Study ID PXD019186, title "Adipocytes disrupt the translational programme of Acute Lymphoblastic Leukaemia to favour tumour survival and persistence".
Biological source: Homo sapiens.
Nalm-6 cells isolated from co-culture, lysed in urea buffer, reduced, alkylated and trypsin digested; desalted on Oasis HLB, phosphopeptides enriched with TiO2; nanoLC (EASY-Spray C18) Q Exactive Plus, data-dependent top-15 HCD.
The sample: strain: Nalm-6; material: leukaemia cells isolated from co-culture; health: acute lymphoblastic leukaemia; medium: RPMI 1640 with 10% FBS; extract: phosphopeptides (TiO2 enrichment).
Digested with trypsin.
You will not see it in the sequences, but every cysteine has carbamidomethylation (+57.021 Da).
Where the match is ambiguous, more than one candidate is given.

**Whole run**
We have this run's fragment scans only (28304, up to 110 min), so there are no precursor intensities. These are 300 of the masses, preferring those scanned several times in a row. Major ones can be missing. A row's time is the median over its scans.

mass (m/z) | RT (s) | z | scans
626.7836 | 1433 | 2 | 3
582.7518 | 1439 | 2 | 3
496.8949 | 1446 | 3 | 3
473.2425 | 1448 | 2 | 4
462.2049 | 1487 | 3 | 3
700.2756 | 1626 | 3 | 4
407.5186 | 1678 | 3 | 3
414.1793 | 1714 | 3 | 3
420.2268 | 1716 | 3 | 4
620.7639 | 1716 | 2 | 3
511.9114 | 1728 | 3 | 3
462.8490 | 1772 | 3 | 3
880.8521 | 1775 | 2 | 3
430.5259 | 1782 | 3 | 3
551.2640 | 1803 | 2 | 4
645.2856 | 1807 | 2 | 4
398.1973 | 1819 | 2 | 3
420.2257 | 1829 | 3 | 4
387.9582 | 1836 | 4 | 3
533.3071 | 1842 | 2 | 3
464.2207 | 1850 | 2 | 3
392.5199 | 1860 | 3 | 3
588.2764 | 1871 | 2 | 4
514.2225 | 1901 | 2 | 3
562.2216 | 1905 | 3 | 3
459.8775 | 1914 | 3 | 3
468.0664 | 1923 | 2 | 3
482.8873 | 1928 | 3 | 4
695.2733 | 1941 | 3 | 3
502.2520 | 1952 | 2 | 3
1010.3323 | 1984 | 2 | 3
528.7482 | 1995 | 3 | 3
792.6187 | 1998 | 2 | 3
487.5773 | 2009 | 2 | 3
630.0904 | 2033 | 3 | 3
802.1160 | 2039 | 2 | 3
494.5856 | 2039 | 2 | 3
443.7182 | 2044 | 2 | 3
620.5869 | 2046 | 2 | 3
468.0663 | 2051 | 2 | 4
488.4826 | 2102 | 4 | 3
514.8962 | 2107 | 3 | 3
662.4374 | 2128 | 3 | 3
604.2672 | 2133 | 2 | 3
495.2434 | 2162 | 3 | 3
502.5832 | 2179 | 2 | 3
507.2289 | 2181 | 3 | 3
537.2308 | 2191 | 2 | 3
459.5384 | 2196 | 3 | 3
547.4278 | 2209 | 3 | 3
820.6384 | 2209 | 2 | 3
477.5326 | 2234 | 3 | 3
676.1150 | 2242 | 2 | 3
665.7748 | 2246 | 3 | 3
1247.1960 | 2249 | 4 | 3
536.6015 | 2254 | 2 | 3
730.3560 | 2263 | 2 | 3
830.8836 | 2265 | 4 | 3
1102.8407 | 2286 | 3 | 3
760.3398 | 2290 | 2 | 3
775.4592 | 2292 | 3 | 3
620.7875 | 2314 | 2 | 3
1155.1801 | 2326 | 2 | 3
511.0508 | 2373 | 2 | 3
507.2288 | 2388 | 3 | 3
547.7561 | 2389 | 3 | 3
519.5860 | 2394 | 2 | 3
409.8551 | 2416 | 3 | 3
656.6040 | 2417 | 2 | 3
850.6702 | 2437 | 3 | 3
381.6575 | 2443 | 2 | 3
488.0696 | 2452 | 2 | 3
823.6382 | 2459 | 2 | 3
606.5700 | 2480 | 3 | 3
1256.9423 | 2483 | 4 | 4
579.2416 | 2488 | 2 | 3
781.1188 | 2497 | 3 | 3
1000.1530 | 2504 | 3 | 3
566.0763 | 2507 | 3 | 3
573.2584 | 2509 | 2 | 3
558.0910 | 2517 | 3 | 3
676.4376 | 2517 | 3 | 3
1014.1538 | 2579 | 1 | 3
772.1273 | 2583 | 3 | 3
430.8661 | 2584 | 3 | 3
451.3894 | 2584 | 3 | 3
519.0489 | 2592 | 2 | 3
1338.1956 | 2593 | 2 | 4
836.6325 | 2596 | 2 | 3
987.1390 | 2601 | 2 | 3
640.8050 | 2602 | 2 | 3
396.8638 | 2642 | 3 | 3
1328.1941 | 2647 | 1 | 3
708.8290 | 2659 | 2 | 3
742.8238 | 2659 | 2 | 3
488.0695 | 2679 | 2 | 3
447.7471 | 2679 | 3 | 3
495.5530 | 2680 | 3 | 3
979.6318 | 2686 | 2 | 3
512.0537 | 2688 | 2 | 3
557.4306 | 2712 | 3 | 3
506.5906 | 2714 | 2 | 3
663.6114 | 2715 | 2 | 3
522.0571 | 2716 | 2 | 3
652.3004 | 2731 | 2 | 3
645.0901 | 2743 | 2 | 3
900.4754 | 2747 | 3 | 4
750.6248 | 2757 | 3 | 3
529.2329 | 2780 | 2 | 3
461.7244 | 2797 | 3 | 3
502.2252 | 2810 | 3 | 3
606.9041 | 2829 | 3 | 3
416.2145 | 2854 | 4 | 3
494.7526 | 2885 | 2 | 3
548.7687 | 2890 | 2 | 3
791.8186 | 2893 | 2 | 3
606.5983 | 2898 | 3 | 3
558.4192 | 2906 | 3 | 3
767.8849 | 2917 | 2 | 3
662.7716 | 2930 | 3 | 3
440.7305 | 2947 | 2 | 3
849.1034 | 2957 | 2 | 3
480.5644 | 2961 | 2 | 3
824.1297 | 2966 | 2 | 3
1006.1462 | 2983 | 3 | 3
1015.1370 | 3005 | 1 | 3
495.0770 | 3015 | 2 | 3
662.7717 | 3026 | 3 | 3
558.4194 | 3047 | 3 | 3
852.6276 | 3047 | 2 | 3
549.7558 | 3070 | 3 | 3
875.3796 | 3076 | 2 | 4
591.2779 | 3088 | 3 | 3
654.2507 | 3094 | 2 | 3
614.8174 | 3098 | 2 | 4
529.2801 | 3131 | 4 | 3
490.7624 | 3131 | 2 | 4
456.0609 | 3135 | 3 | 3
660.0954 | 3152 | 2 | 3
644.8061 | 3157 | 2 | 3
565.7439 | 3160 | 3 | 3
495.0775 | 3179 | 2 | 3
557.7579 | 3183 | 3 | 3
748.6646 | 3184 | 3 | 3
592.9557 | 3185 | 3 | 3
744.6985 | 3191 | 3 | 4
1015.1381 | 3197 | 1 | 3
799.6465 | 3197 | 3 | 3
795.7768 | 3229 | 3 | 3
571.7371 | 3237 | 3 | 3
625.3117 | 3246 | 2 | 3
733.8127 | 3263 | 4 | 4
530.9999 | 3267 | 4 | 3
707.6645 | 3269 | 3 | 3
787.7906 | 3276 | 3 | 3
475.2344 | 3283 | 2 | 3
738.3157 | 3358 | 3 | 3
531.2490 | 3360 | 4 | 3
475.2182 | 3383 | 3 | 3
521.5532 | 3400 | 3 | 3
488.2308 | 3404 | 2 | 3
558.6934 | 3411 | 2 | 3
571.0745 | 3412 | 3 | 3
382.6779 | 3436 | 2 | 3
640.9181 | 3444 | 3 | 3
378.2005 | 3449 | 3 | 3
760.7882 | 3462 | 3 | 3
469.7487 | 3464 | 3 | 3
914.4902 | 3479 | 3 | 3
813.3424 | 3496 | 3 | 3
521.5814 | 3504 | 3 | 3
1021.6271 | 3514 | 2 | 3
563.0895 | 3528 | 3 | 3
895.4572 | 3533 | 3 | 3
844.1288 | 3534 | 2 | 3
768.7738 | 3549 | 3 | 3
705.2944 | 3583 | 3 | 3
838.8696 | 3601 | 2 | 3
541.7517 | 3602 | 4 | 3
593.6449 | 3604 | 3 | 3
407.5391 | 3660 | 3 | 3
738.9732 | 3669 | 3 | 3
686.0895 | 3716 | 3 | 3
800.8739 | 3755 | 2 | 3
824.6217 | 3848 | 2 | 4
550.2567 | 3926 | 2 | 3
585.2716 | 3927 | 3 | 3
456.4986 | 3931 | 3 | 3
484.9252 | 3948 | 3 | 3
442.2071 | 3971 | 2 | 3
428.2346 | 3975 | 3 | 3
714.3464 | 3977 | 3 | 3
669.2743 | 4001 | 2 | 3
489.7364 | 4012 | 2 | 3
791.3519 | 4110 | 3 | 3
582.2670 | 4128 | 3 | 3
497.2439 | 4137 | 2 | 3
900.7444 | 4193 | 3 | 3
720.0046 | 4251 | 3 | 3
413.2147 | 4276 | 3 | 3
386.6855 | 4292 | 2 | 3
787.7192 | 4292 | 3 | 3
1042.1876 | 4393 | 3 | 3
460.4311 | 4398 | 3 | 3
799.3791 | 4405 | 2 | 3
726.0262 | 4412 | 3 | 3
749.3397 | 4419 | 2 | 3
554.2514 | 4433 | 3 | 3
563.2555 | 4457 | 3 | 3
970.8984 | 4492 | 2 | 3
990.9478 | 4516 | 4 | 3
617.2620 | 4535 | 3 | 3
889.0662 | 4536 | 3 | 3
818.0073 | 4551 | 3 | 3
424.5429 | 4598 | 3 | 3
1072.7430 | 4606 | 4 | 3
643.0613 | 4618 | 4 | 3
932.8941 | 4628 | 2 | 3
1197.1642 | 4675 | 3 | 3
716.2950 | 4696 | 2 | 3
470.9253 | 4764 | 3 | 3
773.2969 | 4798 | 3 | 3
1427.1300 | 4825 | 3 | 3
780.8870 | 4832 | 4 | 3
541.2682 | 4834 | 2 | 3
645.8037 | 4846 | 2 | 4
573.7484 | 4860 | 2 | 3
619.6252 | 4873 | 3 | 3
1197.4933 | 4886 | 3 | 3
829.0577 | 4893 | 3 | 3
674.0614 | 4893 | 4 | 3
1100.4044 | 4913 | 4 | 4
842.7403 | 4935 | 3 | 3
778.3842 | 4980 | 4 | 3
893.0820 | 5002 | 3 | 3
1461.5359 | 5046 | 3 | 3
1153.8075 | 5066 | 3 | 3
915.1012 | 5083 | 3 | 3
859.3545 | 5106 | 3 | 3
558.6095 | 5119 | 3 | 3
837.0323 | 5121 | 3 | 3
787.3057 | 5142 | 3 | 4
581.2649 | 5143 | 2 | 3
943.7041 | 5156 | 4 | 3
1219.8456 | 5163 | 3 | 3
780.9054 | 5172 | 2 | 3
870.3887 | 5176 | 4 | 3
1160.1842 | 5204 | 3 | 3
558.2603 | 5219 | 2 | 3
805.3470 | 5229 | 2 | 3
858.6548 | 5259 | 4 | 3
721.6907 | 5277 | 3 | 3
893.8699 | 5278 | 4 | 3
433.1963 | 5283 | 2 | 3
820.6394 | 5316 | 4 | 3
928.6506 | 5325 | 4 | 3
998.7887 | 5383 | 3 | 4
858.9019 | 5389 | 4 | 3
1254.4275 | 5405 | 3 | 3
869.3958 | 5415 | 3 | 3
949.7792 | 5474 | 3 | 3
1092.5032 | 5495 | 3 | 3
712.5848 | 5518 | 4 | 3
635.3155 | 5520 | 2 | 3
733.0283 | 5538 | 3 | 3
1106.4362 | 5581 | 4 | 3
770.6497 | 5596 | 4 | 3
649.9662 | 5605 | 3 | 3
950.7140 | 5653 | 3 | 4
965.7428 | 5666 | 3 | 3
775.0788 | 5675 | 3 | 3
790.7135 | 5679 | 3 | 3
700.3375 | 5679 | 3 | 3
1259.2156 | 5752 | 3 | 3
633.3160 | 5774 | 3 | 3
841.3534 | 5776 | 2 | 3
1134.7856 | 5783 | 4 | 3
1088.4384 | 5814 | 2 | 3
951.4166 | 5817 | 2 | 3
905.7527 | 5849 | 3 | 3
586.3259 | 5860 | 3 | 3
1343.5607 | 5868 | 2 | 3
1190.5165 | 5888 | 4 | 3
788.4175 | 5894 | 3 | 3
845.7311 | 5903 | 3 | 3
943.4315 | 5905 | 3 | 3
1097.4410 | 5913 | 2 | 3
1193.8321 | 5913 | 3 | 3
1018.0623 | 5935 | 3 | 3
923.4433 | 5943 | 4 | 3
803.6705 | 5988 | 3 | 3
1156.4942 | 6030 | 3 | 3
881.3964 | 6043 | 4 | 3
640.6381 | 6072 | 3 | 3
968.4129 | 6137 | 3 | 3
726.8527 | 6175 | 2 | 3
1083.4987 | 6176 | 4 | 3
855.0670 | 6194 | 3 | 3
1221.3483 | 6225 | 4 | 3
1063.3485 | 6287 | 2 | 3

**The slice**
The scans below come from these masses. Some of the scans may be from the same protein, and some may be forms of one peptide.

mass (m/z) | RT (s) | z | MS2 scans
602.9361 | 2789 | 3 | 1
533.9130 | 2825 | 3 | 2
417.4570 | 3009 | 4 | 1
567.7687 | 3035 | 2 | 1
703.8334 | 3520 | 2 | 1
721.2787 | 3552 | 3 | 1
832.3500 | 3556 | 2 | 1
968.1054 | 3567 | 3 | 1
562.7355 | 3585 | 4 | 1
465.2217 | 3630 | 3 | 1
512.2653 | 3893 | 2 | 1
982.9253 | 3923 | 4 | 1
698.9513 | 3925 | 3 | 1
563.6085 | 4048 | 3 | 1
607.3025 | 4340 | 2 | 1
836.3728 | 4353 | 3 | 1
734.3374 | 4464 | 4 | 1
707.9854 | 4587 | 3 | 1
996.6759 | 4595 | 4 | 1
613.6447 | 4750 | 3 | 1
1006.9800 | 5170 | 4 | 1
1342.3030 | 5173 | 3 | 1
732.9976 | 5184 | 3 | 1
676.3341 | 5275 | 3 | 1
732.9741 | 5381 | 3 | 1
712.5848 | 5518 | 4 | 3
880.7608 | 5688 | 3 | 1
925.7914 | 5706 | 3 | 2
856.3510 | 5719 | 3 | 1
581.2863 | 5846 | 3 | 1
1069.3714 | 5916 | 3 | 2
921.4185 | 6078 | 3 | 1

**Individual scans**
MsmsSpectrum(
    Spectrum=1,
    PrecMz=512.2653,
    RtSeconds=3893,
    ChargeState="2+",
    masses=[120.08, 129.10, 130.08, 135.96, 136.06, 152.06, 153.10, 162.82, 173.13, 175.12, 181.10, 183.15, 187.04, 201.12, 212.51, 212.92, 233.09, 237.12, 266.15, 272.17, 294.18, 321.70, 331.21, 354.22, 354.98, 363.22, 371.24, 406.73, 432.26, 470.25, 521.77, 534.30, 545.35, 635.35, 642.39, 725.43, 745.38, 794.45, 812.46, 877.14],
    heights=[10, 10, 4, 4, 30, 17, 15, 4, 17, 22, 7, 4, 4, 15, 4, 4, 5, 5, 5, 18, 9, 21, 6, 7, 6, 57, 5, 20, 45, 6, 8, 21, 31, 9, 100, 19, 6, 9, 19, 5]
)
Identified fragments: 642.39 y(6); 363.22 y(7)-H3PO4(2+); 432.26 y(4); 545.35 y(5); 175.12 y(1); 321.70 y(6)(2+); 406.73 y(8)-H3PO4(2+); 725.43 y(7)-H3PO4; 812.46 y(8)-H3PO4; 173.13 a(2); 201.12 b(2); 331.21 y(3)
Candidate peptides:
1) IST(ph)PLTGVR - 99%

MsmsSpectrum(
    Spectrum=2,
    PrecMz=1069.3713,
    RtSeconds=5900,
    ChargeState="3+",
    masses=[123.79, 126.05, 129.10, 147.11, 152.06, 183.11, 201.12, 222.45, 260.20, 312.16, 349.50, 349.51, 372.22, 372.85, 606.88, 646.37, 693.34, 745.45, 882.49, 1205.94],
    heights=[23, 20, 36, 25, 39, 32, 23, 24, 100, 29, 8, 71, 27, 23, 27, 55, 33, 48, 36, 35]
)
Identified fragments: 260.20 y(2); 646.37 y(6); 745.45 y(7); 882.49 y(8); 129.10 y(1)-H2O; 183.11 b(2)-H2O; 312.16 b(3)-H2O; 147.11 y(1); 201.12 b(2)
Candidate peptides:
1) VTETEDDS(ph)DS(ph)DS(ph)DDDEDDVHVTIGDIK - 15%
2) VT(ph)ETEDDS(ph)DS(ph)DSDDDEDDVHVTIGDIK - 5%
3) VT(ph)ETEDDS(ph)DSDS(ph)DDDEDDVHVTIGDIK - 5%
4) VT(ph)ETEDDSDS(ph)DS(ph)DDDEDDVHVTIGDIK - 5%

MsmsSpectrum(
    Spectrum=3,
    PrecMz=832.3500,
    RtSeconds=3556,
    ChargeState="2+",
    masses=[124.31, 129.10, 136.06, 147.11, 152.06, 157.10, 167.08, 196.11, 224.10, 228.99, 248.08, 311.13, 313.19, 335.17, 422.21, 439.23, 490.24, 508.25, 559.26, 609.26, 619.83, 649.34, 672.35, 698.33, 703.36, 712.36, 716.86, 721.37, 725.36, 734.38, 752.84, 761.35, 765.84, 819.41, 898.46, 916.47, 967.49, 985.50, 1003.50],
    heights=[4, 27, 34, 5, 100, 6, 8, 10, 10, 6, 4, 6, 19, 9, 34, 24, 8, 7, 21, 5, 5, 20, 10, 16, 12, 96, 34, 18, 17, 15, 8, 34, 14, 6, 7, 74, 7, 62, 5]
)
Identified fragments: 916.47 y(8); 985.50 y(9)-H3PO4; 422.21 y(4); 129.10 y(1)-H2O; 559.26 y(5); 649.34 y(12)-H3PO4(2+); 313.19 PSK internal; 698.33 y(12)(2+); 672.35 y(6); 335.17 y(3); 898.46 y(8)-H2O; 819.41 y(7); 147.11 y(1)
Candidate peptides:
1) TS(ph)PSKS(ph)PFLHSGMK - 60%
2) TS(ph)PS(ph)KSPFLHSGMK - 30%
3) T(ph)SPSKS(ph)PFLHSGMK - 5%

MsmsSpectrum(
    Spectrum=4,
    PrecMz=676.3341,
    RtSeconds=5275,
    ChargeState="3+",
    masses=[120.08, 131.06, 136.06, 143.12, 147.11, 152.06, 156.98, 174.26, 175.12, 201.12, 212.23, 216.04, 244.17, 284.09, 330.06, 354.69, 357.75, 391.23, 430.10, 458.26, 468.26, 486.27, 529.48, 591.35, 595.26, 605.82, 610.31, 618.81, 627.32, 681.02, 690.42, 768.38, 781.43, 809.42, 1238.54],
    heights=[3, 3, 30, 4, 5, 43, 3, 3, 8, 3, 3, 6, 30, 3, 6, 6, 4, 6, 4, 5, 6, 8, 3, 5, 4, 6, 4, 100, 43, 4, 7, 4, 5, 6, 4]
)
Identified fragments: 244.17 y(2); 486.27 b(4); 690.42 y(6); 391.23 y(3); 809.42 b(7); 468.26 b(4)-H2O; 216.04 imm. Y(ph); 591.35 y(5); 147.11 y(1); 120.08 imm. F
Candidate peptides:
1) ERVTPPEGY(ph)EVVTVFPK - 90%

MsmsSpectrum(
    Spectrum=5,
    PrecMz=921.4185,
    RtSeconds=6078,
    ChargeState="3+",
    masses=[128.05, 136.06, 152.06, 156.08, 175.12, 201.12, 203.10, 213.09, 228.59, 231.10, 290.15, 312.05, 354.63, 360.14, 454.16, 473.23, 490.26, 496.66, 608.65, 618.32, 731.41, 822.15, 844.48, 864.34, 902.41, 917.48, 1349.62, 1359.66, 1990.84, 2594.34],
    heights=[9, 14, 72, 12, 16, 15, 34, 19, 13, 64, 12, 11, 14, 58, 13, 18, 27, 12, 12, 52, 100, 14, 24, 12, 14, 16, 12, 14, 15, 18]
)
Identified fragments: 731.41 y(6); 231.10 b(2); 360.14 b(3); 618.32 y(5); 203.10 a(2); 490.26 y(4); 844.48 y(7); 213.09 b(2)-H2O; 473.23 b(4); 175.12 y(1); 201.12 TV internal; 1349.62 b(11); 864.34 b(7)-H2O; 290.15 y(2)
Candidate peptides:
1) TEELIES(ph)PKLESS(ph)EGEIIQTVDR - 65%
2) TEELIES(ph)PKLES(ph)SEGEIIQTVDR - 20%

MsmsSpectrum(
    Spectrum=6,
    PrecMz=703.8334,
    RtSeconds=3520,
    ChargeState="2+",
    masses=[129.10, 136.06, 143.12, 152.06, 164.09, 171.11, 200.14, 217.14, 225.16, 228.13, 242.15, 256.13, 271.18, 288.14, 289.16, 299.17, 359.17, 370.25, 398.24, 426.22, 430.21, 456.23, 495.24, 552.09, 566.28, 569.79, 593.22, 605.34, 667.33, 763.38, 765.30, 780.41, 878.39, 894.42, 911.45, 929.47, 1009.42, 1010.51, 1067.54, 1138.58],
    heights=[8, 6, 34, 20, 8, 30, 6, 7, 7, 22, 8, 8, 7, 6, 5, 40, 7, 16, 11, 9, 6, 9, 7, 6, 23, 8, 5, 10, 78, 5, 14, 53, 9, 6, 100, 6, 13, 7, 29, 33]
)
Identified fragments: 911.45 y(8)-H3PO4; 667.33 y(6)-H3PO4; 780.41 y(7)-H3PO4; 299.17 b(4); 143.12 a(2); 1138.58 y(11)-H3PO4; 171.11 b(2); 1067.54 y(10)-H3PO4; 566.28 y(5)-H3PO4; 228.13 VAG internal; 370.25 a(5); 765.30 y(6); 398.24 b(5); 878.39 y(7); 456.23 y(8)-H3PO4(2+); 426.22 y(3); 569.79 y(11)-H3PO4(2+); 242.15 b(3); 271.18 a(4); 359.17 AGVM internal; 495.24 y(4)-H3PO4; 288.14 GVM internal; 593.22 y(4); 289.16 y(2)
Candidate peptides:
1) AVAGVMITAS(ph)HNR - 99%

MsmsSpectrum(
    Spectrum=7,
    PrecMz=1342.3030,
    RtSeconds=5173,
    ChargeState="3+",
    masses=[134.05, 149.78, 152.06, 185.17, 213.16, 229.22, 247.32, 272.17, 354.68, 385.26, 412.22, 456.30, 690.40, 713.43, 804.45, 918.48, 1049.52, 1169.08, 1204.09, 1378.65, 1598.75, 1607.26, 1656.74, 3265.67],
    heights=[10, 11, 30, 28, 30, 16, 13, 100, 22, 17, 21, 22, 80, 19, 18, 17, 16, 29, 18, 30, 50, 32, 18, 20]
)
Identified fragments: 272.17 y(2); 690.40 y(6); 213.16 b(2); 185.17 a(2); 456.30 y(4); 713.43 b(8); 804.45 y(7); 1656.74 y(32)(2+); 385.26 y(3); 918.48 y(8); 1049.52 y(9)
Candidate peptides:
1) IVVGSSVAPGNTAPS(ph)PSSPTSPTSDATTSLEMNNPHAIPR - 30%
2) IVVGSSVAPGNTAPSPSS(ph)PTSPTSDATTSLEMNNPHAIPR - 30%
3) IVVGSSVAPGNTAPSPSSPTS(ph)PTSDATTSLEMNNPHAIPR - 5%
4) IVVGSSVAPGNTAPSPS(ph)SPTSPTSDATTSLEMNNPHAIPR - 5%

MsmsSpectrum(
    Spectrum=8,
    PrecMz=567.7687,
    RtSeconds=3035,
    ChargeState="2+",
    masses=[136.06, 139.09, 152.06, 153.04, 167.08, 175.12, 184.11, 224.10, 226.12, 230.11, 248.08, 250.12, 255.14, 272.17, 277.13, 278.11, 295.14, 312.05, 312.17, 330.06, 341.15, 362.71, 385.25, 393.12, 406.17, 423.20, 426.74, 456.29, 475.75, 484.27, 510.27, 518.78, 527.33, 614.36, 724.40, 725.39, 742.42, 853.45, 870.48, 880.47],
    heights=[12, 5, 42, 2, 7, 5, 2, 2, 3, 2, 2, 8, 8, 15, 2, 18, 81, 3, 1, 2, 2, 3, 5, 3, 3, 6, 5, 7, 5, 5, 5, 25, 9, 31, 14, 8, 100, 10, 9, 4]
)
Identified fragments: 742.42 y(7); 295.14 b(3)-H3PO4; 614.36 y(6); 518.78 prec-H3PO4(2+); 272.17 y(2); 724.40 y(7)-H2O; 853.45 y(8)-NH3; 870.48 y(8); 527.33 y(5); 255.14 y(2)-NH3; 725.39 y(7)-NH3; 456.29 y(4); 167.08 b(2)-H3PO4; 423.20 b(4)-H3PO4; 385.25 y(3); 475.75 y(9)-NH3(2+); 484.27 y(9)(2+); 175.12 y(1); 426.74 y(8)-H2O(2+); 226.12 PQ internal; 393.12 b(3); 362.71 y(7)-H2O(2+); 230.11 SAA internal
Candidate peptides:
1) S(ph)PQQSAALPR - 99%

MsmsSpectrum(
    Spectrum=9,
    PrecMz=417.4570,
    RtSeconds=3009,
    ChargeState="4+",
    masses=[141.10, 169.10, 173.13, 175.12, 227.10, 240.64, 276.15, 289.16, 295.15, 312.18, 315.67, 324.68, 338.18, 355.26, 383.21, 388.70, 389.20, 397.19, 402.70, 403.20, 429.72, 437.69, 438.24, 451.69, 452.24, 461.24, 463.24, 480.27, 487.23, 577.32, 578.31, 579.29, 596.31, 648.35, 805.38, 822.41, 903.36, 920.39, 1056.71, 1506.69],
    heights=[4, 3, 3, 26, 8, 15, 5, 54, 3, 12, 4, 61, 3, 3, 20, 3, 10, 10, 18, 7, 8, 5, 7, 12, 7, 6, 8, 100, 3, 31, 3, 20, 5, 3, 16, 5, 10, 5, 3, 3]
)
Identified fragments: 480.27 y(4); 289.16 y(5)(2+); 577.32 y(5); 175.12 y(1); 383.21 y(3); 240.64 y(4)(2+); 312.18 y(2); 451.69 b(7)-H2O(2+); 903.36 b(7)-NH3; 397.19 b(3)-NH3; 463.24 y(4)-NH3; 227.10 PE internal; 461.24 b(8)-H3PO4(2+); 596.31 b(5)-H3PO4; 822.41 b(7)-H3PO4; 920.39 b(7); 141.10 AP-CO internal; 648.35 y(6); 295.15 y(2)-NH3; 169.10 AP internal
Candidate peptides:
1) QERLS(ph)PEVAPPAHR - 99%

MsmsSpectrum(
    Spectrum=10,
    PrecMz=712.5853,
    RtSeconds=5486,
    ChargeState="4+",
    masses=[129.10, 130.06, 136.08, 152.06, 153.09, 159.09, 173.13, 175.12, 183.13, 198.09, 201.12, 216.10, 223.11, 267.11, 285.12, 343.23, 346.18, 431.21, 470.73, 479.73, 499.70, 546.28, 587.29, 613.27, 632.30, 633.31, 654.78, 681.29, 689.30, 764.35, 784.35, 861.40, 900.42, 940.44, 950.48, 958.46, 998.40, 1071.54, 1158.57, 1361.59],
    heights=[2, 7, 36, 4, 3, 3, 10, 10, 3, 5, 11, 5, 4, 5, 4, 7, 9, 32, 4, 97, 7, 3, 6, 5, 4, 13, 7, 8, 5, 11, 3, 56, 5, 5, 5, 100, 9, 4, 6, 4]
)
Identified fragments: 958.46 y(8); 479.73 y(8)(2+); 861.40 y(7); 136.08 imm. Y; 431.21 y(7)(2+); 633.31 y(5); 201.12 b(2); 764.35 y(6); 175.12 y(1); 173.13 a(2); 346.18 b(3)-H2O; 681.29 b(12)(2+); 1158.57 y(10); 198.09 NT-H2O internal; 950.48 b(9)-H3PO4; 216.10 NT internal; 940.44 y(8)-H2O; 1071.54 y(9); 632.30 b(12)-H3PO4(2+); 470.73 y(8)-H2O(2+); 546.28 y(4)
Candidate peptides:
1) LSYPPHSVS(ph)PTDINTSLPPMSSFHR - 70%
2) LSYPPHS(ph)VSPTDINTSLPPMSSFHR - 15%

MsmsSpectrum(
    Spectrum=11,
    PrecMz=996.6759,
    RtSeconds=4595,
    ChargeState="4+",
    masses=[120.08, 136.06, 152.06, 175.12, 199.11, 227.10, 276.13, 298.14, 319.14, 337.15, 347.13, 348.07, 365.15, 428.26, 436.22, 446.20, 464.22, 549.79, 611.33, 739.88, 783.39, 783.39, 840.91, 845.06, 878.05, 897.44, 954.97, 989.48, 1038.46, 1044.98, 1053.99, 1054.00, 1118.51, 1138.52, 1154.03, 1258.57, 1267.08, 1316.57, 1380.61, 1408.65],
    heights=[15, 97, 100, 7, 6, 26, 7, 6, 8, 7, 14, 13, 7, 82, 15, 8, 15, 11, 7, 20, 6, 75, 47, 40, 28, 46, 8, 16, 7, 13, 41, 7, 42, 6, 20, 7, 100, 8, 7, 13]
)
Identified fragments: 1267.08 y(25)-H3PO4(2+); 428.26 y(4); 783.39 y(16)(2+); 840.91 y(17)(2+); 897.44 y(18)(2+); 1118.51 y(22)-H3PO4(2+); 1053.99 y(21)-H3PO4(2+); 227.10 PE internal; 739.88 y(15)(2+); 1154.03 y(23)-H3PO4(2+); 989.48 y(20)-H3PO4(2+); 464.22 b(5); 436.22 a(5); 120.08 imm. F; 347.13 b(4)-H2O; 1408.65 y(28)-H3PO4(2+); 549.79 y(11)(2+); 954.97 y(19)(2+); 446.20 b(5)-H2O; 337.15 a(4); 276.13 FQ internal; 365.15 b(4); 1038.46 y(20)(2+); 175.12 y(1); 199.11 PE-CO internal; 298.14 PEA internal
Candidate peptides:
1) GGSYVFQSDEGPEPEAEES(ph)DLDSGSVHSASGRPDGPVR - 90%

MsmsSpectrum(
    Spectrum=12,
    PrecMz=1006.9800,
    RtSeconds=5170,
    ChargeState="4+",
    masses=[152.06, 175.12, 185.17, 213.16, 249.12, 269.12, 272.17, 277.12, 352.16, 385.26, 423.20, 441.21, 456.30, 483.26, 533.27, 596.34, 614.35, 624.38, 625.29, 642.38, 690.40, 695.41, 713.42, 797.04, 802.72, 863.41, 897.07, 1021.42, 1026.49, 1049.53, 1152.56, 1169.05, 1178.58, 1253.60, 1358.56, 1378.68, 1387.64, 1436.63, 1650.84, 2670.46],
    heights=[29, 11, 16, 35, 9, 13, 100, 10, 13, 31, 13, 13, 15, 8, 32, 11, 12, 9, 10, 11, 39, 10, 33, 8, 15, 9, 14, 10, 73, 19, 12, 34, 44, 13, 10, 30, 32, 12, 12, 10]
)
Identified fragments: 272.17 y(2); 1026.49 y(19)(2+); 1178.58 y(10); 690.40 y(6); 213.16 b(2); 1169.05 y(22)(2+); 713.42 b(8); 1387.64 y(27)-H3PO4(2+); 385.26 y(3); 1378.68 y(12); 1049.53 y(9); 185.17 a(2); 456.30 y(4); 269.12 PGN internal; 441.21 PGNTA internal; 1436.63 y(27)(2+); 642.38 b(7); 175.12 y(1); 695.41 b(8)-H2O; 624.38 b(7)-H2O
Candidate peptides:
1) IVVGSSVAPGNTAPS(ph)PSSPTSPTSDATTSLEMNNPHAIPR - 40%
2) IVVGSSVAPGNTAPSPSS(ph)PTSPTSDATTSLEMNNPHAIPR - 35%
3) IVVGSSVAPGNTAPSPS(ph)SPTSPTSDATTSLEMNNPHAIPR - 10%

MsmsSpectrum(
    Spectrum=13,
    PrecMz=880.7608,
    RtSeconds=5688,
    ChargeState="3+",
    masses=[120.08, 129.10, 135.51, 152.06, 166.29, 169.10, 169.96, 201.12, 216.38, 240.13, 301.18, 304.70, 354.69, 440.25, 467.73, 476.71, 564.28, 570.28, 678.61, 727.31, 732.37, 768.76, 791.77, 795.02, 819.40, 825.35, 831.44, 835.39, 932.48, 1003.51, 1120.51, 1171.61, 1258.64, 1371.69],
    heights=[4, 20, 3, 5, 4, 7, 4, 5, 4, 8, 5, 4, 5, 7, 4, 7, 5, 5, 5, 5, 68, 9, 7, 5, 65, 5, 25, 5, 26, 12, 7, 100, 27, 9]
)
Identified fragments: 1171.61 y(12); 732.37 y(7); 819.40 y(8); 1258.64 y(13); 932.48 y(9); 1003.51 y(10); 1371.69 b(13)-H3PO4; 240.13 PAA internal; 476.71 b(8)(2+); 440.25 PAALS internal; 1120.51 b(10)-H2O; 169.10 PA internal; 564.28 y(5); 201.12 LS internal
Candidate peptides:
1) KSS(ph)VDLNQVSMLSPAALSPASSSQR - 40%
2) KS(ph)SVDLNQVSMLSPAALSPASSSQR - 40%
3) KSSVDLNQVS(ph)MLSPAALSPASSSQR - 10%

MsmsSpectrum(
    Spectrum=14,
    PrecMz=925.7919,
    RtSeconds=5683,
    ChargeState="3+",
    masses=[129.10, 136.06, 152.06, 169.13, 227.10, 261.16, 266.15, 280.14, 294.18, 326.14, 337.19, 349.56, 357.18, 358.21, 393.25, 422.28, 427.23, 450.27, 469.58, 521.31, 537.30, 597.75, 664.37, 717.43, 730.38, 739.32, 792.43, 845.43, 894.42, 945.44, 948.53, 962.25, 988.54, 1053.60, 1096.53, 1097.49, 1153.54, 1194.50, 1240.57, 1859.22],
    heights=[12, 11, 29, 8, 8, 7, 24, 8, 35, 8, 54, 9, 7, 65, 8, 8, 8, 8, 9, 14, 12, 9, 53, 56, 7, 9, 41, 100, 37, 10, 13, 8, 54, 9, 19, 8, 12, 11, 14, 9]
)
Identified fragments: 845.43 y(19)-H3PO4(2+); 358.21 y(4); 337.19 PPAA internal; 988.54 b(10); 664.37 b(7); 792.43 b(8); 894.42 y(19)(2+); 294.18 PPV internal; 266.15 PPA internal; 1096.53 y(12)-H3PO4; 521.31 PPVVQ internal; 1240.57 y(14)-H3PO4; 1153.54 y(13)-H3PO4; 129.10 y(1)-H2O; 537.30 PPAALS internal; 1194.50 y(12); 597.75 y(12)(2+); 427.23 y(5)-H3PO4; 393.25 PPVV internal; 227.10 EP internal; 261.16 y(3)
Candidate peptides:
1) AAEPPVVQPVPPAALSGPSGEEGLS(ph)PGGK - 90%

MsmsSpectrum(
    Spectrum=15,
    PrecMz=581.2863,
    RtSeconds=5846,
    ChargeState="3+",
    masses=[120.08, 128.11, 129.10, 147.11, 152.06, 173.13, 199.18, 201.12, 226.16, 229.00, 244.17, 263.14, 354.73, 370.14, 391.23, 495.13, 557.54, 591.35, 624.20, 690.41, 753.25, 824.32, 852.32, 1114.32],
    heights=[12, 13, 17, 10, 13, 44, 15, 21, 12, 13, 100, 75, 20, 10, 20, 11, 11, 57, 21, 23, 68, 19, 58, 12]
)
Compared with scan 4, the neutral mass is about 285.14 Da lighter. Recurring here: that scan's y(1), y(2), y(3), y(5) and y(6). Shifted by that mass: scan 4's b(4) to 201.12 (b(2) here).
Identified fragments: 244.17 y(2); 753.25 PPEGY(ph)E internal; 591.35 y(5); 173.13 a(2); 690.41 y(6); 201.12 b(2); 391.23 y(3); 824.32 b(7); 129.10 y(1)-H2O; 226.16 y(2)-H2O; 120.08 imm. F; 147.11 y(1)
Candidate peptides:
1) VTPPEGY(ph)EVVTVFPK - 95%
2) VT(ph)PPEGYEVVTVFPK - 5%

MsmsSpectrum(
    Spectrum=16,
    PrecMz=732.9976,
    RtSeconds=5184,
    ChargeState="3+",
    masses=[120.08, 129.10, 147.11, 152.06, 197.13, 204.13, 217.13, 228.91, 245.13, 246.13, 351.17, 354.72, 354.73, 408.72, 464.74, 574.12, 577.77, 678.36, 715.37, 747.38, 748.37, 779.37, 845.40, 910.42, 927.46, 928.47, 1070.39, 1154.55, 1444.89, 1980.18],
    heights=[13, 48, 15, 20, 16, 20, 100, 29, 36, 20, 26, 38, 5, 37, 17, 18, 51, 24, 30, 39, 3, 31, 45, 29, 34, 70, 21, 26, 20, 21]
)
Identified fragments: 577.77 y(10)(2+); 129.10 y(1)-H2O; 747.38 b(8)-H3PO4; 779.37 y(7); 715.37 y(7)-CH4SO; 910.42 y(8); 351.17 y(3); 1154.55 y(10); 678.36 b(7); 204.13 y(2); 147.11 y(1); 120.08 imm. F
Candidate peptides:
1) LGAHEGLS(ph)PTPFMNSNLM(ox)GK - 80%
2) LGAHEGLSPT(ph)PFMNSNLM(ox)GK - 10%

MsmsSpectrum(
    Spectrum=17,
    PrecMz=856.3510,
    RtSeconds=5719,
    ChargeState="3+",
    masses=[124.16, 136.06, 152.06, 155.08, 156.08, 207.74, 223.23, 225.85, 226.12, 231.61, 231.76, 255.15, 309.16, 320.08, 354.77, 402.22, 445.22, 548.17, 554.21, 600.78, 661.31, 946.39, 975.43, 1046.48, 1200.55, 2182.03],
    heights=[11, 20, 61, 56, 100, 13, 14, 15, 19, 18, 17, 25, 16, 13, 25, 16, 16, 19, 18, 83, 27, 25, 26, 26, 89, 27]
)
Identified fragments: 156.08 y(1); 1200.55 y(12); 600.78 y(12)(2+); 155.08 PG internal; 661.31 y(6); 1046.48 y(10); 975.43 y(9); 255.15 y(2); 548.17 b(5)-H2O; 226.12 PGA internal
Candidate peptides:
1) AES(ph)PTPGMAQGMEPGAGQEGAMFVH - 70%
2) AESPT(ph)PGMAQGMEPGAGQEGAMFVH - 20%

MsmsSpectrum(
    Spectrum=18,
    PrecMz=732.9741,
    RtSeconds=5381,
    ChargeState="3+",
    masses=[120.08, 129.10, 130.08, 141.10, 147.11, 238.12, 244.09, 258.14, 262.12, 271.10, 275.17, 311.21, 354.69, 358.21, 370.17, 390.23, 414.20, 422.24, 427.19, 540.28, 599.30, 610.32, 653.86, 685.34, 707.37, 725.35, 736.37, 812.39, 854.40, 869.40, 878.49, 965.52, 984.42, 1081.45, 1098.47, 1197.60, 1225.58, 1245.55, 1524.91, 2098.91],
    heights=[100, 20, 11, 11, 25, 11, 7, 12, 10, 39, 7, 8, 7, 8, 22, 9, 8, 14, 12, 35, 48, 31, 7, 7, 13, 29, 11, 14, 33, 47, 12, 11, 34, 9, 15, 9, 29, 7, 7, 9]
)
Identified fragments: 120.08 imm. F; 869.40 y(8); 271.10 b(3)-H3PO4; 540.28 b(6)-H3PO4; 984.42 y(9); 854.40 b(9)-H3PO4; 610.32 y(5); 725.35 y(6); 147.11 y(1); 370.17 b(4)-H3PO4; 129.10 y(1)-H2O; 1098.47 y(10); 422.24 y(3); 812.39 y(7); 258.14 y(2)-NH3; 427.19 b(5)-H3PO4; 130.08 y(1)-NH3; 262.12 FN internal; 1081.45 b(10)-H2O; 414.20 GIQD internal; 1245.55 y(11); 275.17 y(2); 244.09 QD internal
Candidate peptides:
1) S(ph)NSVGIQDAFNDGSDSTFQK - 50%
2) SNS(ph)VGIQDAFNDGSDSTFQK - 50%

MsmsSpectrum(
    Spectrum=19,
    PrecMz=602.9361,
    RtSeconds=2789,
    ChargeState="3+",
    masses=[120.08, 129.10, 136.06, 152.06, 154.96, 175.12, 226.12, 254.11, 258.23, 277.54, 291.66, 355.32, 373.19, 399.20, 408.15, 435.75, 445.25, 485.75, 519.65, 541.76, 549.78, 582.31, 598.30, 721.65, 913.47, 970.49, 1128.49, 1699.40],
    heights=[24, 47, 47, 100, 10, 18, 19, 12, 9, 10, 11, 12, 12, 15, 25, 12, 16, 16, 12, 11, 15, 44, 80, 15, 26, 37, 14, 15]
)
Identified fragments: 598.30 y(11)(2+); 582.31 y(5); 970.49 y(9); 913.47 y(8); 226.12 PQ internal; 175.12 y(1); 445.25 y(4); 485.75 y(9)(2+); 549.78 y(10)(2+); 373.19 y(6)(2+); 291.66 y(5)(2+)
Candidate peptides:
1) QS(ph)TGSAPQGPAYHGVNR - 40%
2) QSTGS(ph)APQGPAYHGVNR - 35%
3) QST(ph)GSAPQGPAYHGVNR - 20%

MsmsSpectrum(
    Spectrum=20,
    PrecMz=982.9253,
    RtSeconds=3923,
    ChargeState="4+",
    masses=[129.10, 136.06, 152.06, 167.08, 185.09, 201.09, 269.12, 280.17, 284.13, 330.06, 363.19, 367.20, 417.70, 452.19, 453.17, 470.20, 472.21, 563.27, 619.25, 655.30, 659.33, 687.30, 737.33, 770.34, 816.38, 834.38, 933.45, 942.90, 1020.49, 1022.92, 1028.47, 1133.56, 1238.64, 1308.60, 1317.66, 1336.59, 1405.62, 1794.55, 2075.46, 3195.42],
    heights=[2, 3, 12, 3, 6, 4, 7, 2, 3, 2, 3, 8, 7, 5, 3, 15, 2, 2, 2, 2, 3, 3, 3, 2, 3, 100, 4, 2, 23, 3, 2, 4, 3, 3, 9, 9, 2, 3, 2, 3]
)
Identified fragments: 834.38 y(8); 1020.49 y(10); 470.20 PGNSN internal; 1317.66 y(13); 1336.59 b(12); 417.70 y(8)(2+); 269.12 PGN internal; 185.09 PS internal; 933.45 y(9); 1133.56 y(11); 201.09 b(2); 167.08 PS-H2O internal; 659.33 y(13)(2+); 816.38 y(8)-H2O; 284.13 b(3)-H2O; 737.33 y(7); 363.19 y(3); 1308.60 a(12); 1405.62 b(13)-H2O; 1028.47 b(10)-H3PO4; 129.10 y(1)-H2O
Candidate peptides:
1) AETASQSQRS(ph)PISDNSGCDAPGNSNPSLSVPSSAESEK - 50%
2) AETAS(ph)QSQRSPISDNSGCDAPGNSNPSLSVPSSAESEK - 10%
3) AETASQS(ph)QRSPISDNSGCDAPGNSNPSLSVPSSAESEK - 10%
4) AET(ph)ASQSQRSPISDNSGCDAPGNSNPSLSVPSSAESEK - 10%

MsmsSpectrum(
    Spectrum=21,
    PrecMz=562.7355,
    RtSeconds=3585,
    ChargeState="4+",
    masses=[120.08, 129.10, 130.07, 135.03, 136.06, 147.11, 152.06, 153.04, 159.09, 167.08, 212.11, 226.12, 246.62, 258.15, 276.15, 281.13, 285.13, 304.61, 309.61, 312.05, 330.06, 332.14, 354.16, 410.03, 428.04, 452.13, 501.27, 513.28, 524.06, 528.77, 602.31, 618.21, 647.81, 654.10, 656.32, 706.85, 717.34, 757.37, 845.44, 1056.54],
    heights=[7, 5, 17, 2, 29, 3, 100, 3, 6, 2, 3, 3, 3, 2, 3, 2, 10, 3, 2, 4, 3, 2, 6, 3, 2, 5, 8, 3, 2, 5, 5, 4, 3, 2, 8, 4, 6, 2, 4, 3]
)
Identified fragments: 130.07 y(2)-NH3(2+); 285.13 b(2); 501.27 y(4); 656.32 y(11)-H3PO4(2+); 120.08 imm. F; 354.16 b(3)-H3PO4; 159.09 imm. W; 717.34 y(6); 129.10 y(1)-H2O; 602.31 y(5); 452.13 b(3); 528.77 y(9)(2+); 618.21 b(5)-H2O; 845.44 y(7); 706.85 y(12)-H3PO4(2+); 1056.54 y(9); 147.11 y(1); 276.15 y(2); 309.61 b(5)-H2O(2+); 258.15 y(2)-H2O; 757.37 y(13)-H3PO4(2+)
Candidate peptides:
1) FHS(ph)PSTTWS(ph)PNKDTPQEK with an M+1 precursor - 95%

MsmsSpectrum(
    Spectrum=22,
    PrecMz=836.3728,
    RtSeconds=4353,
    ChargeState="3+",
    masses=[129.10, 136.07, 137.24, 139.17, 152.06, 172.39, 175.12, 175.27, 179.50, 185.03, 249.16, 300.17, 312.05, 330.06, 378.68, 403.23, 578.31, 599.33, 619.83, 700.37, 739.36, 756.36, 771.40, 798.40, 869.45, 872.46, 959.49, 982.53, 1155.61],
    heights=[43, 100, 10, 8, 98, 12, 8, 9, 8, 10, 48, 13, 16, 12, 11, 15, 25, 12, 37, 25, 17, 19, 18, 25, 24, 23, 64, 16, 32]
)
Identified fragments: 959.49 y(9); 249.16 a(2); 619.83 y(12)-H3PO4(2+); 1155.61 y(11); 578.31 y(11)(2+); 700.37 y(6); 872.46 y(8); 771.40 y(7); 300.17 y(5)(2+); 599.33 y(5); 175.12 y(1)
Candidate peptides:
1) YIKENS(ph)PCVT(ph)PVSTATHSLSR - 75%
2) Y(ph)IKENSPCVT(ph)PVSTATHSLSR - 10%

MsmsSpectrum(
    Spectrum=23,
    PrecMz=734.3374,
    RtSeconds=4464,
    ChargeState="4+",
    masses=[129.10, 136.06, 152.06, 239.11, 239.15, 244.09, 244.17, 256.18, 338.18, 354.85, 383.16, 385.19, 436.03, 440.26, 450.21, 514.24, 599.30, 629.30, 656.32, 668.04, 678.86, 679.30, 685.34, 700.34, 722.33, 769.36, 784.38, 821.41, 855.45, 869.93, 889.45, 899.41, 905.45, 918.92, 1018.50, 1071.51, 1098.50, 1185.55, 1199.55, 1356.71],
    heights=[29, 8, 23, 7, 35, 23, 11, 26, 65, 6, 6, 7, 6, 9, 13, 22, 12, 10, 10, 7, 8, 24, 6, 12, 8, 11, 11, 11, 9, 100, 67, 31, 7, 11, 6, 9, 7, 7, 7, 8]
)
Identified fragments: 869.93 y(15)-H3PO4(2+); 889.45 y(7); 338.18 y(2); 239.15 b(2)-NH3; 899.41 b(8); 256.18 b(2); 679.30 y(5); 244.09 QD internal; 514.24 b(9)(2+); 450.21 b(8)(2+); 599.30 b(5); 784.38 b(7); 918.92 y(15)(2+); 821.41 y(14)-H3PO4(2+); 656.32 b(6); 678.86 y(11)(2+); 1356.71 y(11); 905.45 y(16)-H3PO4(2+); 1098.50 b(10)
Candidate peptides:
1) VRPMDGQDQAPSES(ph)PELKPLPEDYR - 80%
2) VRPMDGQDQAPS(ph)ESPELKPLPEDYR - 15%

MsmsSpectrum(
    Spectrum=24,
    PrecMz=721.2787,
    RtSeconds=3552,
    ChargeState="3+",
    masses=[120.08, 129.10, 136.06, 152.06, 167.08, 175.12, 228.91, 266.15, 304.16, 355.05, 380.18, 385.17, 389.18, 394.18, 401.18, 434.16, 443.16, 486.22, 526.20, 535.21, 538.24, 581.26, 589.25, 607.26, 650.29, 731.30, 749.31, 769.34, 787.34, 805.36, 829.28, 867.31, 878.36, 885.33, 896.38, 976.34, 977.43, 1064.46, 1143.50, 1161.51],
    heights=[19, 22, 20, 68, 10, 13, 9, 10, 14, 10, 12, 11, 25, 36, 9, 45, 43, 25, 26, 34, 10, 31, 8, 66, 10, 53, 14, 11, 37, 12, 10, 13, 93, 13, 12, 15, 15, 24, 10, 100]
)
Identified fragments: 1161.51 y(10)-H3PO4; 878.36 y(7)-H3PO4; 607.26 b(5)-H3PO4; 731.30 y(6)-H3PO4; 443.16 b(7)-H2O(2+); 535.21 b(9)-H2O(2+); 581.26 y(10)-H3PO4(2+); 1064.46 y(9)-H3PO4; 120.08 imm. F; 977.43 y(8)-H3PO4; 976.34 y(7); 304.16 y(2); 885.33 b(7)-H2O; 175.12 y(1); 805.36 b(7)-H3PO4; 538.24 b(4); 401.18 b(3)
Candidate peptides:
1) ERDHS(ph)PTPSVFNS(ph)DEER - 95%

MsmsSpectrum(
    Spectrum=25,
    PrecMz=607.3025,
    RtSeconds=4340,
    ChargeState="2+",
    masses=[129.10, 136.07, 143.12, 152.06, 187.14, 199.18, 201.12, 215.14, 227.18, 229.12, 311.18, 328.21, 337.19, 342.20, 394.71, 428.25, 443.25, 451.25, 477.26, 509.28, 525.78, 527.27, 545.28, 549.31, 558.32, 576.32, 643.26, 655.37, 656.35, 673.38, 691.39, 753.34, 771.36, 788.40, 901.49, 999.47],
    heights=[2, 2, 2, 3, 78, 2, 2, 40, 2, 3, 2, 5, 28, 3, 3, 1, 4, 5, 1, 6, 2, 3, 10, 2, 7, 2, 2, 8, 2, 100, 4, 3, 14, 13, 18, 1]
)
Identified fragments: 673.38 y(6)-H3PO4; 187.14 a(2); 215.14 b(2); 337.19 y(6)-H3PO4(2+); 901.49 y(8)-H3PO4; 771.36 y(6); 788.40 y(7)-H3PO4; 558.32 prec-H3PO4(2+); 451.25 y(8)-H3PO4(2+); 443.25 b(4); 753.34 y(6)-H2O; 394.71 y(7)-H3PO4(2+); 342.20 LLD internal; 229.12 LD internal; 576.32 y(5)-H3PO4; 129.10 y(1)-H2O; 311.18 PGR internal; 227.18 LL internal; 199.18 LL-CO internal; 201.12 LD-CO internal; 999.47 y(8)
Candidate peptides:
1) TLLDPGRFS(ph)K - 90%

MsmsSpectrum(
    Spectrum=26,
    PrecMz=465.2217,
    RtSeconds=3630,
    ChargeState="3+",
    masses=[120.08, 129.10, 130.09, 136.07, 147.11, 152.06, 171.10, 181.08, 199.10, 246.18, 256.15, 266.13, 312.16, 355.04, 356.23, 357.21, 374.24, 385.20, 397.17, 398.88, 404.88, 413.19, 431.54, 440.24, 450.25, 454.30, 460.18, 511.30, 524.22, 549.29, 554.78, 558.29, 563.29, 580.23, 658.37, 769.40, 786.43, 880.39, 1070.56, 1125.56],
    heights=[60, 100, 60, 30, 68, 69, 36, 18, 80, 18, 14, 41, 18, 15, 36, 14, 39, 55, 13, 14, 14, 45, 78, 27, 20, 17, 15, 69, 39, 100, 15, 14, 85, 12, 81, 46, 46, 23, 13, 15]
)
Identified fragments: 549.29 y(9)-H2O(2+); 129.10 y(1)-H2O; 658.37 y(5); 511.30 y(4); 147.11 y(1); 120.08 imm. F; 130.09 y(1)-NH3; 385.20 y(6)-NH3(2+); 769.40 y(6)-NH3; 786.43 y(6); 413.19 QFH internal; 266.13 HQ internal; 374.24 y(3); 356.23 y(3)-H2O; 450.25 y(7)(2+); 246.18 y(2); 404.88 y(10)(3+); 256.15 y(4)(2+); 357.21 y(3)-NH3; 558.29 y(9)(2+); 397.17 b(4)-H3PO4
Candidate peptides:
1) T(ph)PSEIQFHQVK - 70%
2) TPS(ph)EIQFHQVK - 30%

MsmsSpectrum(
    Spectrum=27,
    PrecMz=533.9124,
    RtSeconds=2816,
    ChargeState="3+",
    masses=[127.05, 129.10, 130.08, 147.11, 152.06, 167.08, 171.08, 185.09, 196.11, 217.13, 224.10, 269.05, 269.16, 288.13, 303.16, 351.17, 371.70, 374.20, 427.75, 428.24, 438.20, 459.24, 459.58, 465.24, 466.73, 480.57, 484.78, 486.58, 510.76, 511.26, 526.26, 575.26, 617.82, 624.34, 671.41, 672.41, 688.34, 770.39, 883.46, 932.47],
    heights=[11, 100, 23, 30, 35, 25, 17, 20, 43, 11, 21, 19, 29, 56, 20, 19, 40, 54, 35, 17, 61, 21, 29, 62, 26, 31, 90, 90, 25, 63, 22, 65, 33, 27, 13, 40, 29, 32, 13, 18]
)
Identified fragments: 129.10 y(1)-H2O; 575.26 y(5); 511.26 y(5)-CH4SO; 438.20 y(4); 288.13 y(5)(2+); 374.20 y(4)-CH4SO; 617.82 y(11)(2+); 147.11 y(1); 688.34 y(6); 466.73 y(8)(2+); 130.08 y(1)-NH3; 351.17 y(3); 269.05 b(2); 932.47 y(8); 171.08 b(2)-H3PO4
Candidate peptides:
1) TS(ph)PSKSPFLHSGM(ox)K - 90%
2) T(ph)SPSKSPFLHSGM(ox)K - 10%

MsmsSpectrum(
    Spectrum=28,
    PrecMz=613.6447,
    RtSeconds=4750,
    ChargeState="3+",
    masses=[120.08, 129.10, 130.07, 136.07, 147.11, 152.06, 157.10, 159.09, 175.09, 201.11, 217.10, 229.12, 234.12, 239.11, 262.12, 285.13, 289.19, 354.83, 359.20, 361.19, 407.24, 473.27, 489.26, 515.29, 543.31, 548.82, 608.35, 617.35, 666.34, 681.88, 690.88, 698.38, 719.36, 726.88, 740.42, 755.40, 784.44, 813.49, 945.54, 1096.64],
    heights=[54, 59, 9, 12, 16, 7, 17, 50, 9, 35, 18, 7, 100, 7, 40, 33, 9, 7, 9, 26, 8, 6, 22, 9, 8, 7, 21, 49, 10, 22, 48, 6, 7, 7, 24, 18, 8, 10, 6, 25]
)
Identified fragments: 234.12 a(2); 129.10 y(1)-H2O; 120.08 imm. F; 617.35 y(6); 690.88 y(13)-H3PO4(2+); 262.12 b(2); 201.11 y(4)-NH3(2+); 285.13 FH internal; 361.19 b(3); 1096.64 y(11)-H3PO4; 740.42 y(14)-H3PO4(2+); 489.26 y(5); 147.11 y(1); 813.49 y(8); 666.34 y(12)(2+); 289.19 y(3); 407.24 y(8)(2+); 548.82 y(11)-H3PO4(2+); 239.11 HT internal
Candidate peptides:
1) NFVFHTLS(ph)PVKAEAAK - 95%

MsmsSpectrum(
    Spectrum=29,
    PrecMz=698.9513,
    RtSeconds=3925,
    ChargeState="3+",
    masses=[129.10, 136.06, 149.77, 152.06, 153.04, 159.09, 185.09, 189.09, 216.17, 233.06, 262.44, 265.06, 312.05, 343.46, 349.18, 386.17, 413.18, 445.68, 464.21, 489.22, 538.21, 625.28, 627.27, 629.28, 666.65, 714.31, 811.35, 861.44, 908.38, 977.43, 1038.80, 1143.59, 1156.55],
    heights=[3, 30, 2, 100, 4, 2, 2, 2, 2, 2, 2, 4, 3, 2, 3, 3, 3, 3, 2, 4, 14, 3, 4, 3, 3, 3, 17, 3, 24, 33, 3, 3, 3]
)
Identified fragments: 977.43 y(9)-H3PO4; 811.35 y(7); 538.21 y(9)(2+); 489.22 y(9)-H3PO4(2+); 627.27 y(5); 349.18 y(3); 714.31 y(6); 386.17 b(5)-H2O; 625.28 y(12)-H3PO4(2+); 464.21 y(4); 159.09 imm. W
Candidate peptides:
1) GGTTSWGTSGQPS(ph)PSYDSSR - 90%

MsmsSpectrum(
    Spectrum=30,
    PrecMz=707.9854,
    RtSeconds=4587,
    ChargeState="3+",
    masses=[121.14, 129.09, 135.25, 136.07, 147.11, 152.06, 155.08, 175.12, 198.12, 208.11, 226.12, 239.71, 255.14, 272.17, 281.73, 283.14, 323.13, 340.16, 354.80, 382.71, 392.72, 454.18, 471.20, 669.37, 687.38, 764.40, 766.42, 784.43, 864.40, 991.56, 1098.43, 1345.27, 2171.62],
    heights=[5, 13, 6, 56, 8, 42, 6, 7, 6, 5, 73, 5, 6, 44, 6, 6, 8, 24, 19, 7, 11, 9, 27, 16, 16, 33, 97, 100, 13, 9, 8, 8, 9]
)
Identified fragments: 766.42 y(8)-H3PO4; 272.17 y(2); 471.20 b(4); 340.16 b(3); 669.37 y(7)-H3PO4; 864.40 y(8); 454.18 b(4)-NH3; 323.13 b(3)-NH3; 175.12 y(1); 255.14 y(2)-NH3
Candidate peptides:
1) NPQMPQYSSPQPGSALS(ph)PR - 60%
2) NPQMPQYSS(ph)PQPGSALSPR - 20%
3) NPQMPQYS(ph)SPQPGSALSPR - 5%

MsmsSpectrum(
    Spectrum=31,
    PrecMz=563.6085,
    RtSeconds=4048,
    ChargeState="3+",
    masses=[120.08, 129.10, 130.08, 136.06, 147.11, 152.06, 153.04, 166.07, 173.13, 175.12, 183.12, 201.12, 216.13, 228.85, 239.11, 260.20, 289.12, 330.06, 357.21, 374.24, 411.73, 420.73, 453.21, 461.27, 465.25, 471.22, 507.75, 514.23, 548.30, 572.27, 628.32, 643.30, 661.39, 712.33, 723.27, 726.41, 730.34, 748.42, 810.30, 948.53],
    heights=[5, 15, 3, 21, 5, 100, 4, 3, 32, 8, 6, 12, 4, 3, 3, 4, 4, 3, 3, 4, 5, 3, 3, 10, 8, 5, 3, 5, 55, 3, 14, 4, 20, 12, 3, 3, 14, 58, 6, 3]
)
Identified fragments: 748.42 y(7); 548.30 y(5); 173.13 SI-CO internal; 661.39 y(6); 129.10 y(1)-H2O; 730.34 b(8)-H3PO4; 201.12 SI internal; 461.27 y(4); 810.30 b(8)-H2O; 147.11 y(1); 471.22 b(5)-H3PO4; 216.13 b(2); 289.12 SSN internal; 643.30 b(7)-H3PO4; 260.20 y(2); 374.24 y(3); 130.08 y(1)-NH3; 723.27 b(7)-H2O; 948.53 y(9); 357.21 y(3)-NH3; 572.27 b(6)-H3PO4
Candidate peptides:
1) SKS(ph)DATASISLSSNLK - 85%
2) SKSDAT(ph)ASISLSSNLK - 10%

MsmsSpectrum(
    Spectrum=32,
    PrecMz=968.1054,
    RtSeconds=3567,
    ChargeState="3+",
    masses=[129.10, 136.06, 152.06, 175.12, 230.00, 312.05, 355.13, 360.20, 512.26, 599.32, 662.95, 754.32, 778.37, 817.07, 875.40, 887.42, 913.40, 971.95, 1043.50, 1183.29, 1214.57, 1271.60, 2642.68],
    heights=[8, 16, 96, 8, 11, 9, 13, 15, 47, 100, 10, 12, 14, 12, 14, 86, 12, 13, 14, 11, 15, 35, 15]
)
Identified fragments: 599.32 y(7); 887.42 y(10); 512.26 b(6)-H3PO4; 1271.60 y(16); 1214.57 y(15); 360.20 y(4); 1043.50 y(12); 175.12 y(1)
Candidate peptides:
1) RS(ph)AAGSPPAVAAAGSGN(deam)GAGGGGGVGCAPAAGAGR - 55%

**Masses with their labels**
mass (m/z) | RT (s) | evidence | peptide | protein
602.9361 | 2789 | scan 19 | QS(ph)TGSAPQGPAYHGVNR (site uncertain) | ARID1A
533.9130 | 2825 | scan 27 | TS(ph)PSKSPFLHSGM(ox)K (site uncertain) | ARID1A
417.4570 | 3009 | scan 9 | QERLS(ph)PEVAPPAHR | SNIP1
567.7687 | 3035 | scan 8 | S(ph)PQQSAALPR | NCAPH2
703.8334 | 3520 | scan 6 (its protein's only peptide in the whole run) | AVAGVMITAS(ph)HNR | PGM2L1 (rests on one peptide)
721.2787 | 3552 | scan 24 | ERDHS(ph)PTPSVFNS(ph)DEER | FIP1L1
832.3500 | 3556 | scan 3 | TS(ph)PSKS(ph)PFLHSGMK (site uncertain) | ARID1A
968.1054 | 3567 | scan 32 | RS(ph)AAGSPPAVAAAGSGN(deam)GAGGGGGVGCAPAAGAGR (uncertain) | GLCCI1, if the peptide is right
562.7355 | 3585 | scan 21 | FHS(ph)PSTTWS(ph)PNKDTPQEK with an M+1 precursor | SCAF11
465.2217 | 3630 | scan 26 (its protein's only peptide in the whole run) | T(ph)PSEIQFHQVK (site uncertain) | MAP4K2 (rests on one peptide)
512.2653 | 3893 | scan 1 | IST(ph)PLTGVR | RBL2
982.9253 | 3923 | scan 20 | AETASQSQRS(ph)PISDNSGCDAPGNSNPSLSVPSSAESEK (site uncertain) | SCAF11
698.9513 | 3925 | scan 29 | GGTTSWGTSGQPS(ph)PSYDSSR | TCF12
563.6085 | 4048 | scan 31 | SKS(ph)DATASISLSSNLK (site uncertain) | PI4KB
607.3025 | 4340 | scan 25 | TLLDPGRFS(ph)K | ARID1A
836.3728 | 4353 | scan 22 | YIKENS(ph)PCVT(ph)PVSTATHSLSR (site uncertain) | RBL2
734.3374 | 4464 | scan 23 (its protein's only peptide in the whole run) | VRPMDGQDQAPSES(ph)PELKPLPEDYR (site uncertain) | AFF1 (rests on one peptide)
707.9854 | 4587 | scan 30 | NPQMPQYSSPQPGSALS(ph)PR (site uncertain) | ARID1A
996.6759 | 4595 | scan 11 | GGSYVFQSDEGPEPEAEES(ph)DLDSGSVHSASGRPDGPVR | CHD3
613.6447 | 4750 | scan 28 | NFVFHTLS(ph)PVKAEAAK | CLSPN
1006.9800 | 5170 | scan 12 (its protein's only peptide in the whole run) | IVVGSSVAPGNTAPS(ph)PSSPTSPTSDATTSLEMNNPHAIPR (site uncertain) | NUMB (rests on one peptide)
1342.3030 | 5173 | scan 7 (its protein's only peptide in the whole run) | IVVGSSVAPGNTAPS(ph)PSSPTSPTSDATTSLEMNNPHAIPR (only a guess) | NUMB, if the peptide is right (rests on one peptide)
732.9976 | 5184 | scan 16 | LGAHEGLS(ph)PTPFMNSNLM(ox)GK (site uncertain) | TCF12
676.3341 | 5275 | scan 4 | ERVTPPEGY(ph)EVVTVFPK | PDLIM1
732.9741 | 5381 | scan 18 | S(ph)NSVGIQDAFNDGSDSTFQK (site uncertain) | ARID1A
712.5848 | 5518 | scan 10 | LSYPPHSVS(ph)PTDINTSLPPMSSFHR (site uncertain) | TCF12
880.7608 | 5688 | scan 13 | KSS(ph)VDLNQVSMLSPAALSPASSSQR (site uncertain) | SUPT20H
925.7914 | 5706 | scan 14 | AAEPPVVQPVPPAALSGPSGEEGLS(ph)PGGK | KDM6B
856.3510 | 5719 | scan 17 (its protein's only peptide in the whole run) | AES(ph)PTPGMAQGMEPGAGQEGAMFVH (site uncertain) | MON1A (rests on one peptide)
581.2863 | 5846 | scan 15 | VTPPEGY(ph)EVVTVFPK (site uncertain) | PDLIM1
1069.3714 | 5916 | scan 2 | VTETEDDS(ph)DS(ph)DS(ph)DDDEDDVHVTIGDIK (only a guess) | FIP1L1, if the peptide is right
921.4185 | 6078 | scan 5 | TEELIES(ph)PKLESS(ph)EGEIIQTVDR (site uncertain) | SCAF11

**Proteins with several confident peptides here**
- Scans 1 and 22: 2 peptides of Retinoblastoma-like protein 2 (RBL2, Q08999). These scans cover residues 399-428 of its 1139 residues.
- Scans 3, 18, 19, 25, 27 and 30: 5 peptides of AT-rich interactive domain-containing protein 1A (ARID1A, O14497). These scans cover residues 756-774, 1182-1201, 1512-1528, 1599-1612 and 1743-1752 of its 2285 residues.
- Scans 4 and 15: 2 peptides of PDZ and LIM domain protein 1 (PDLIM1, O00151). These scans cover residues 313-329 of its 329 residues.
- Scans 5, 20 and 21: 3 peptides of Protein SCAF11 (SCAF11, Q99590). These scans cover residues 329-366, 602-624 and 794-811 of its 1463 residues.
- Scans 10, 16 and 29: 3 peptides of Transcription factor 12 (TCF12, Q99081). These scans cover residues 55-74, 91-110 and 275-299 of its 682 residues.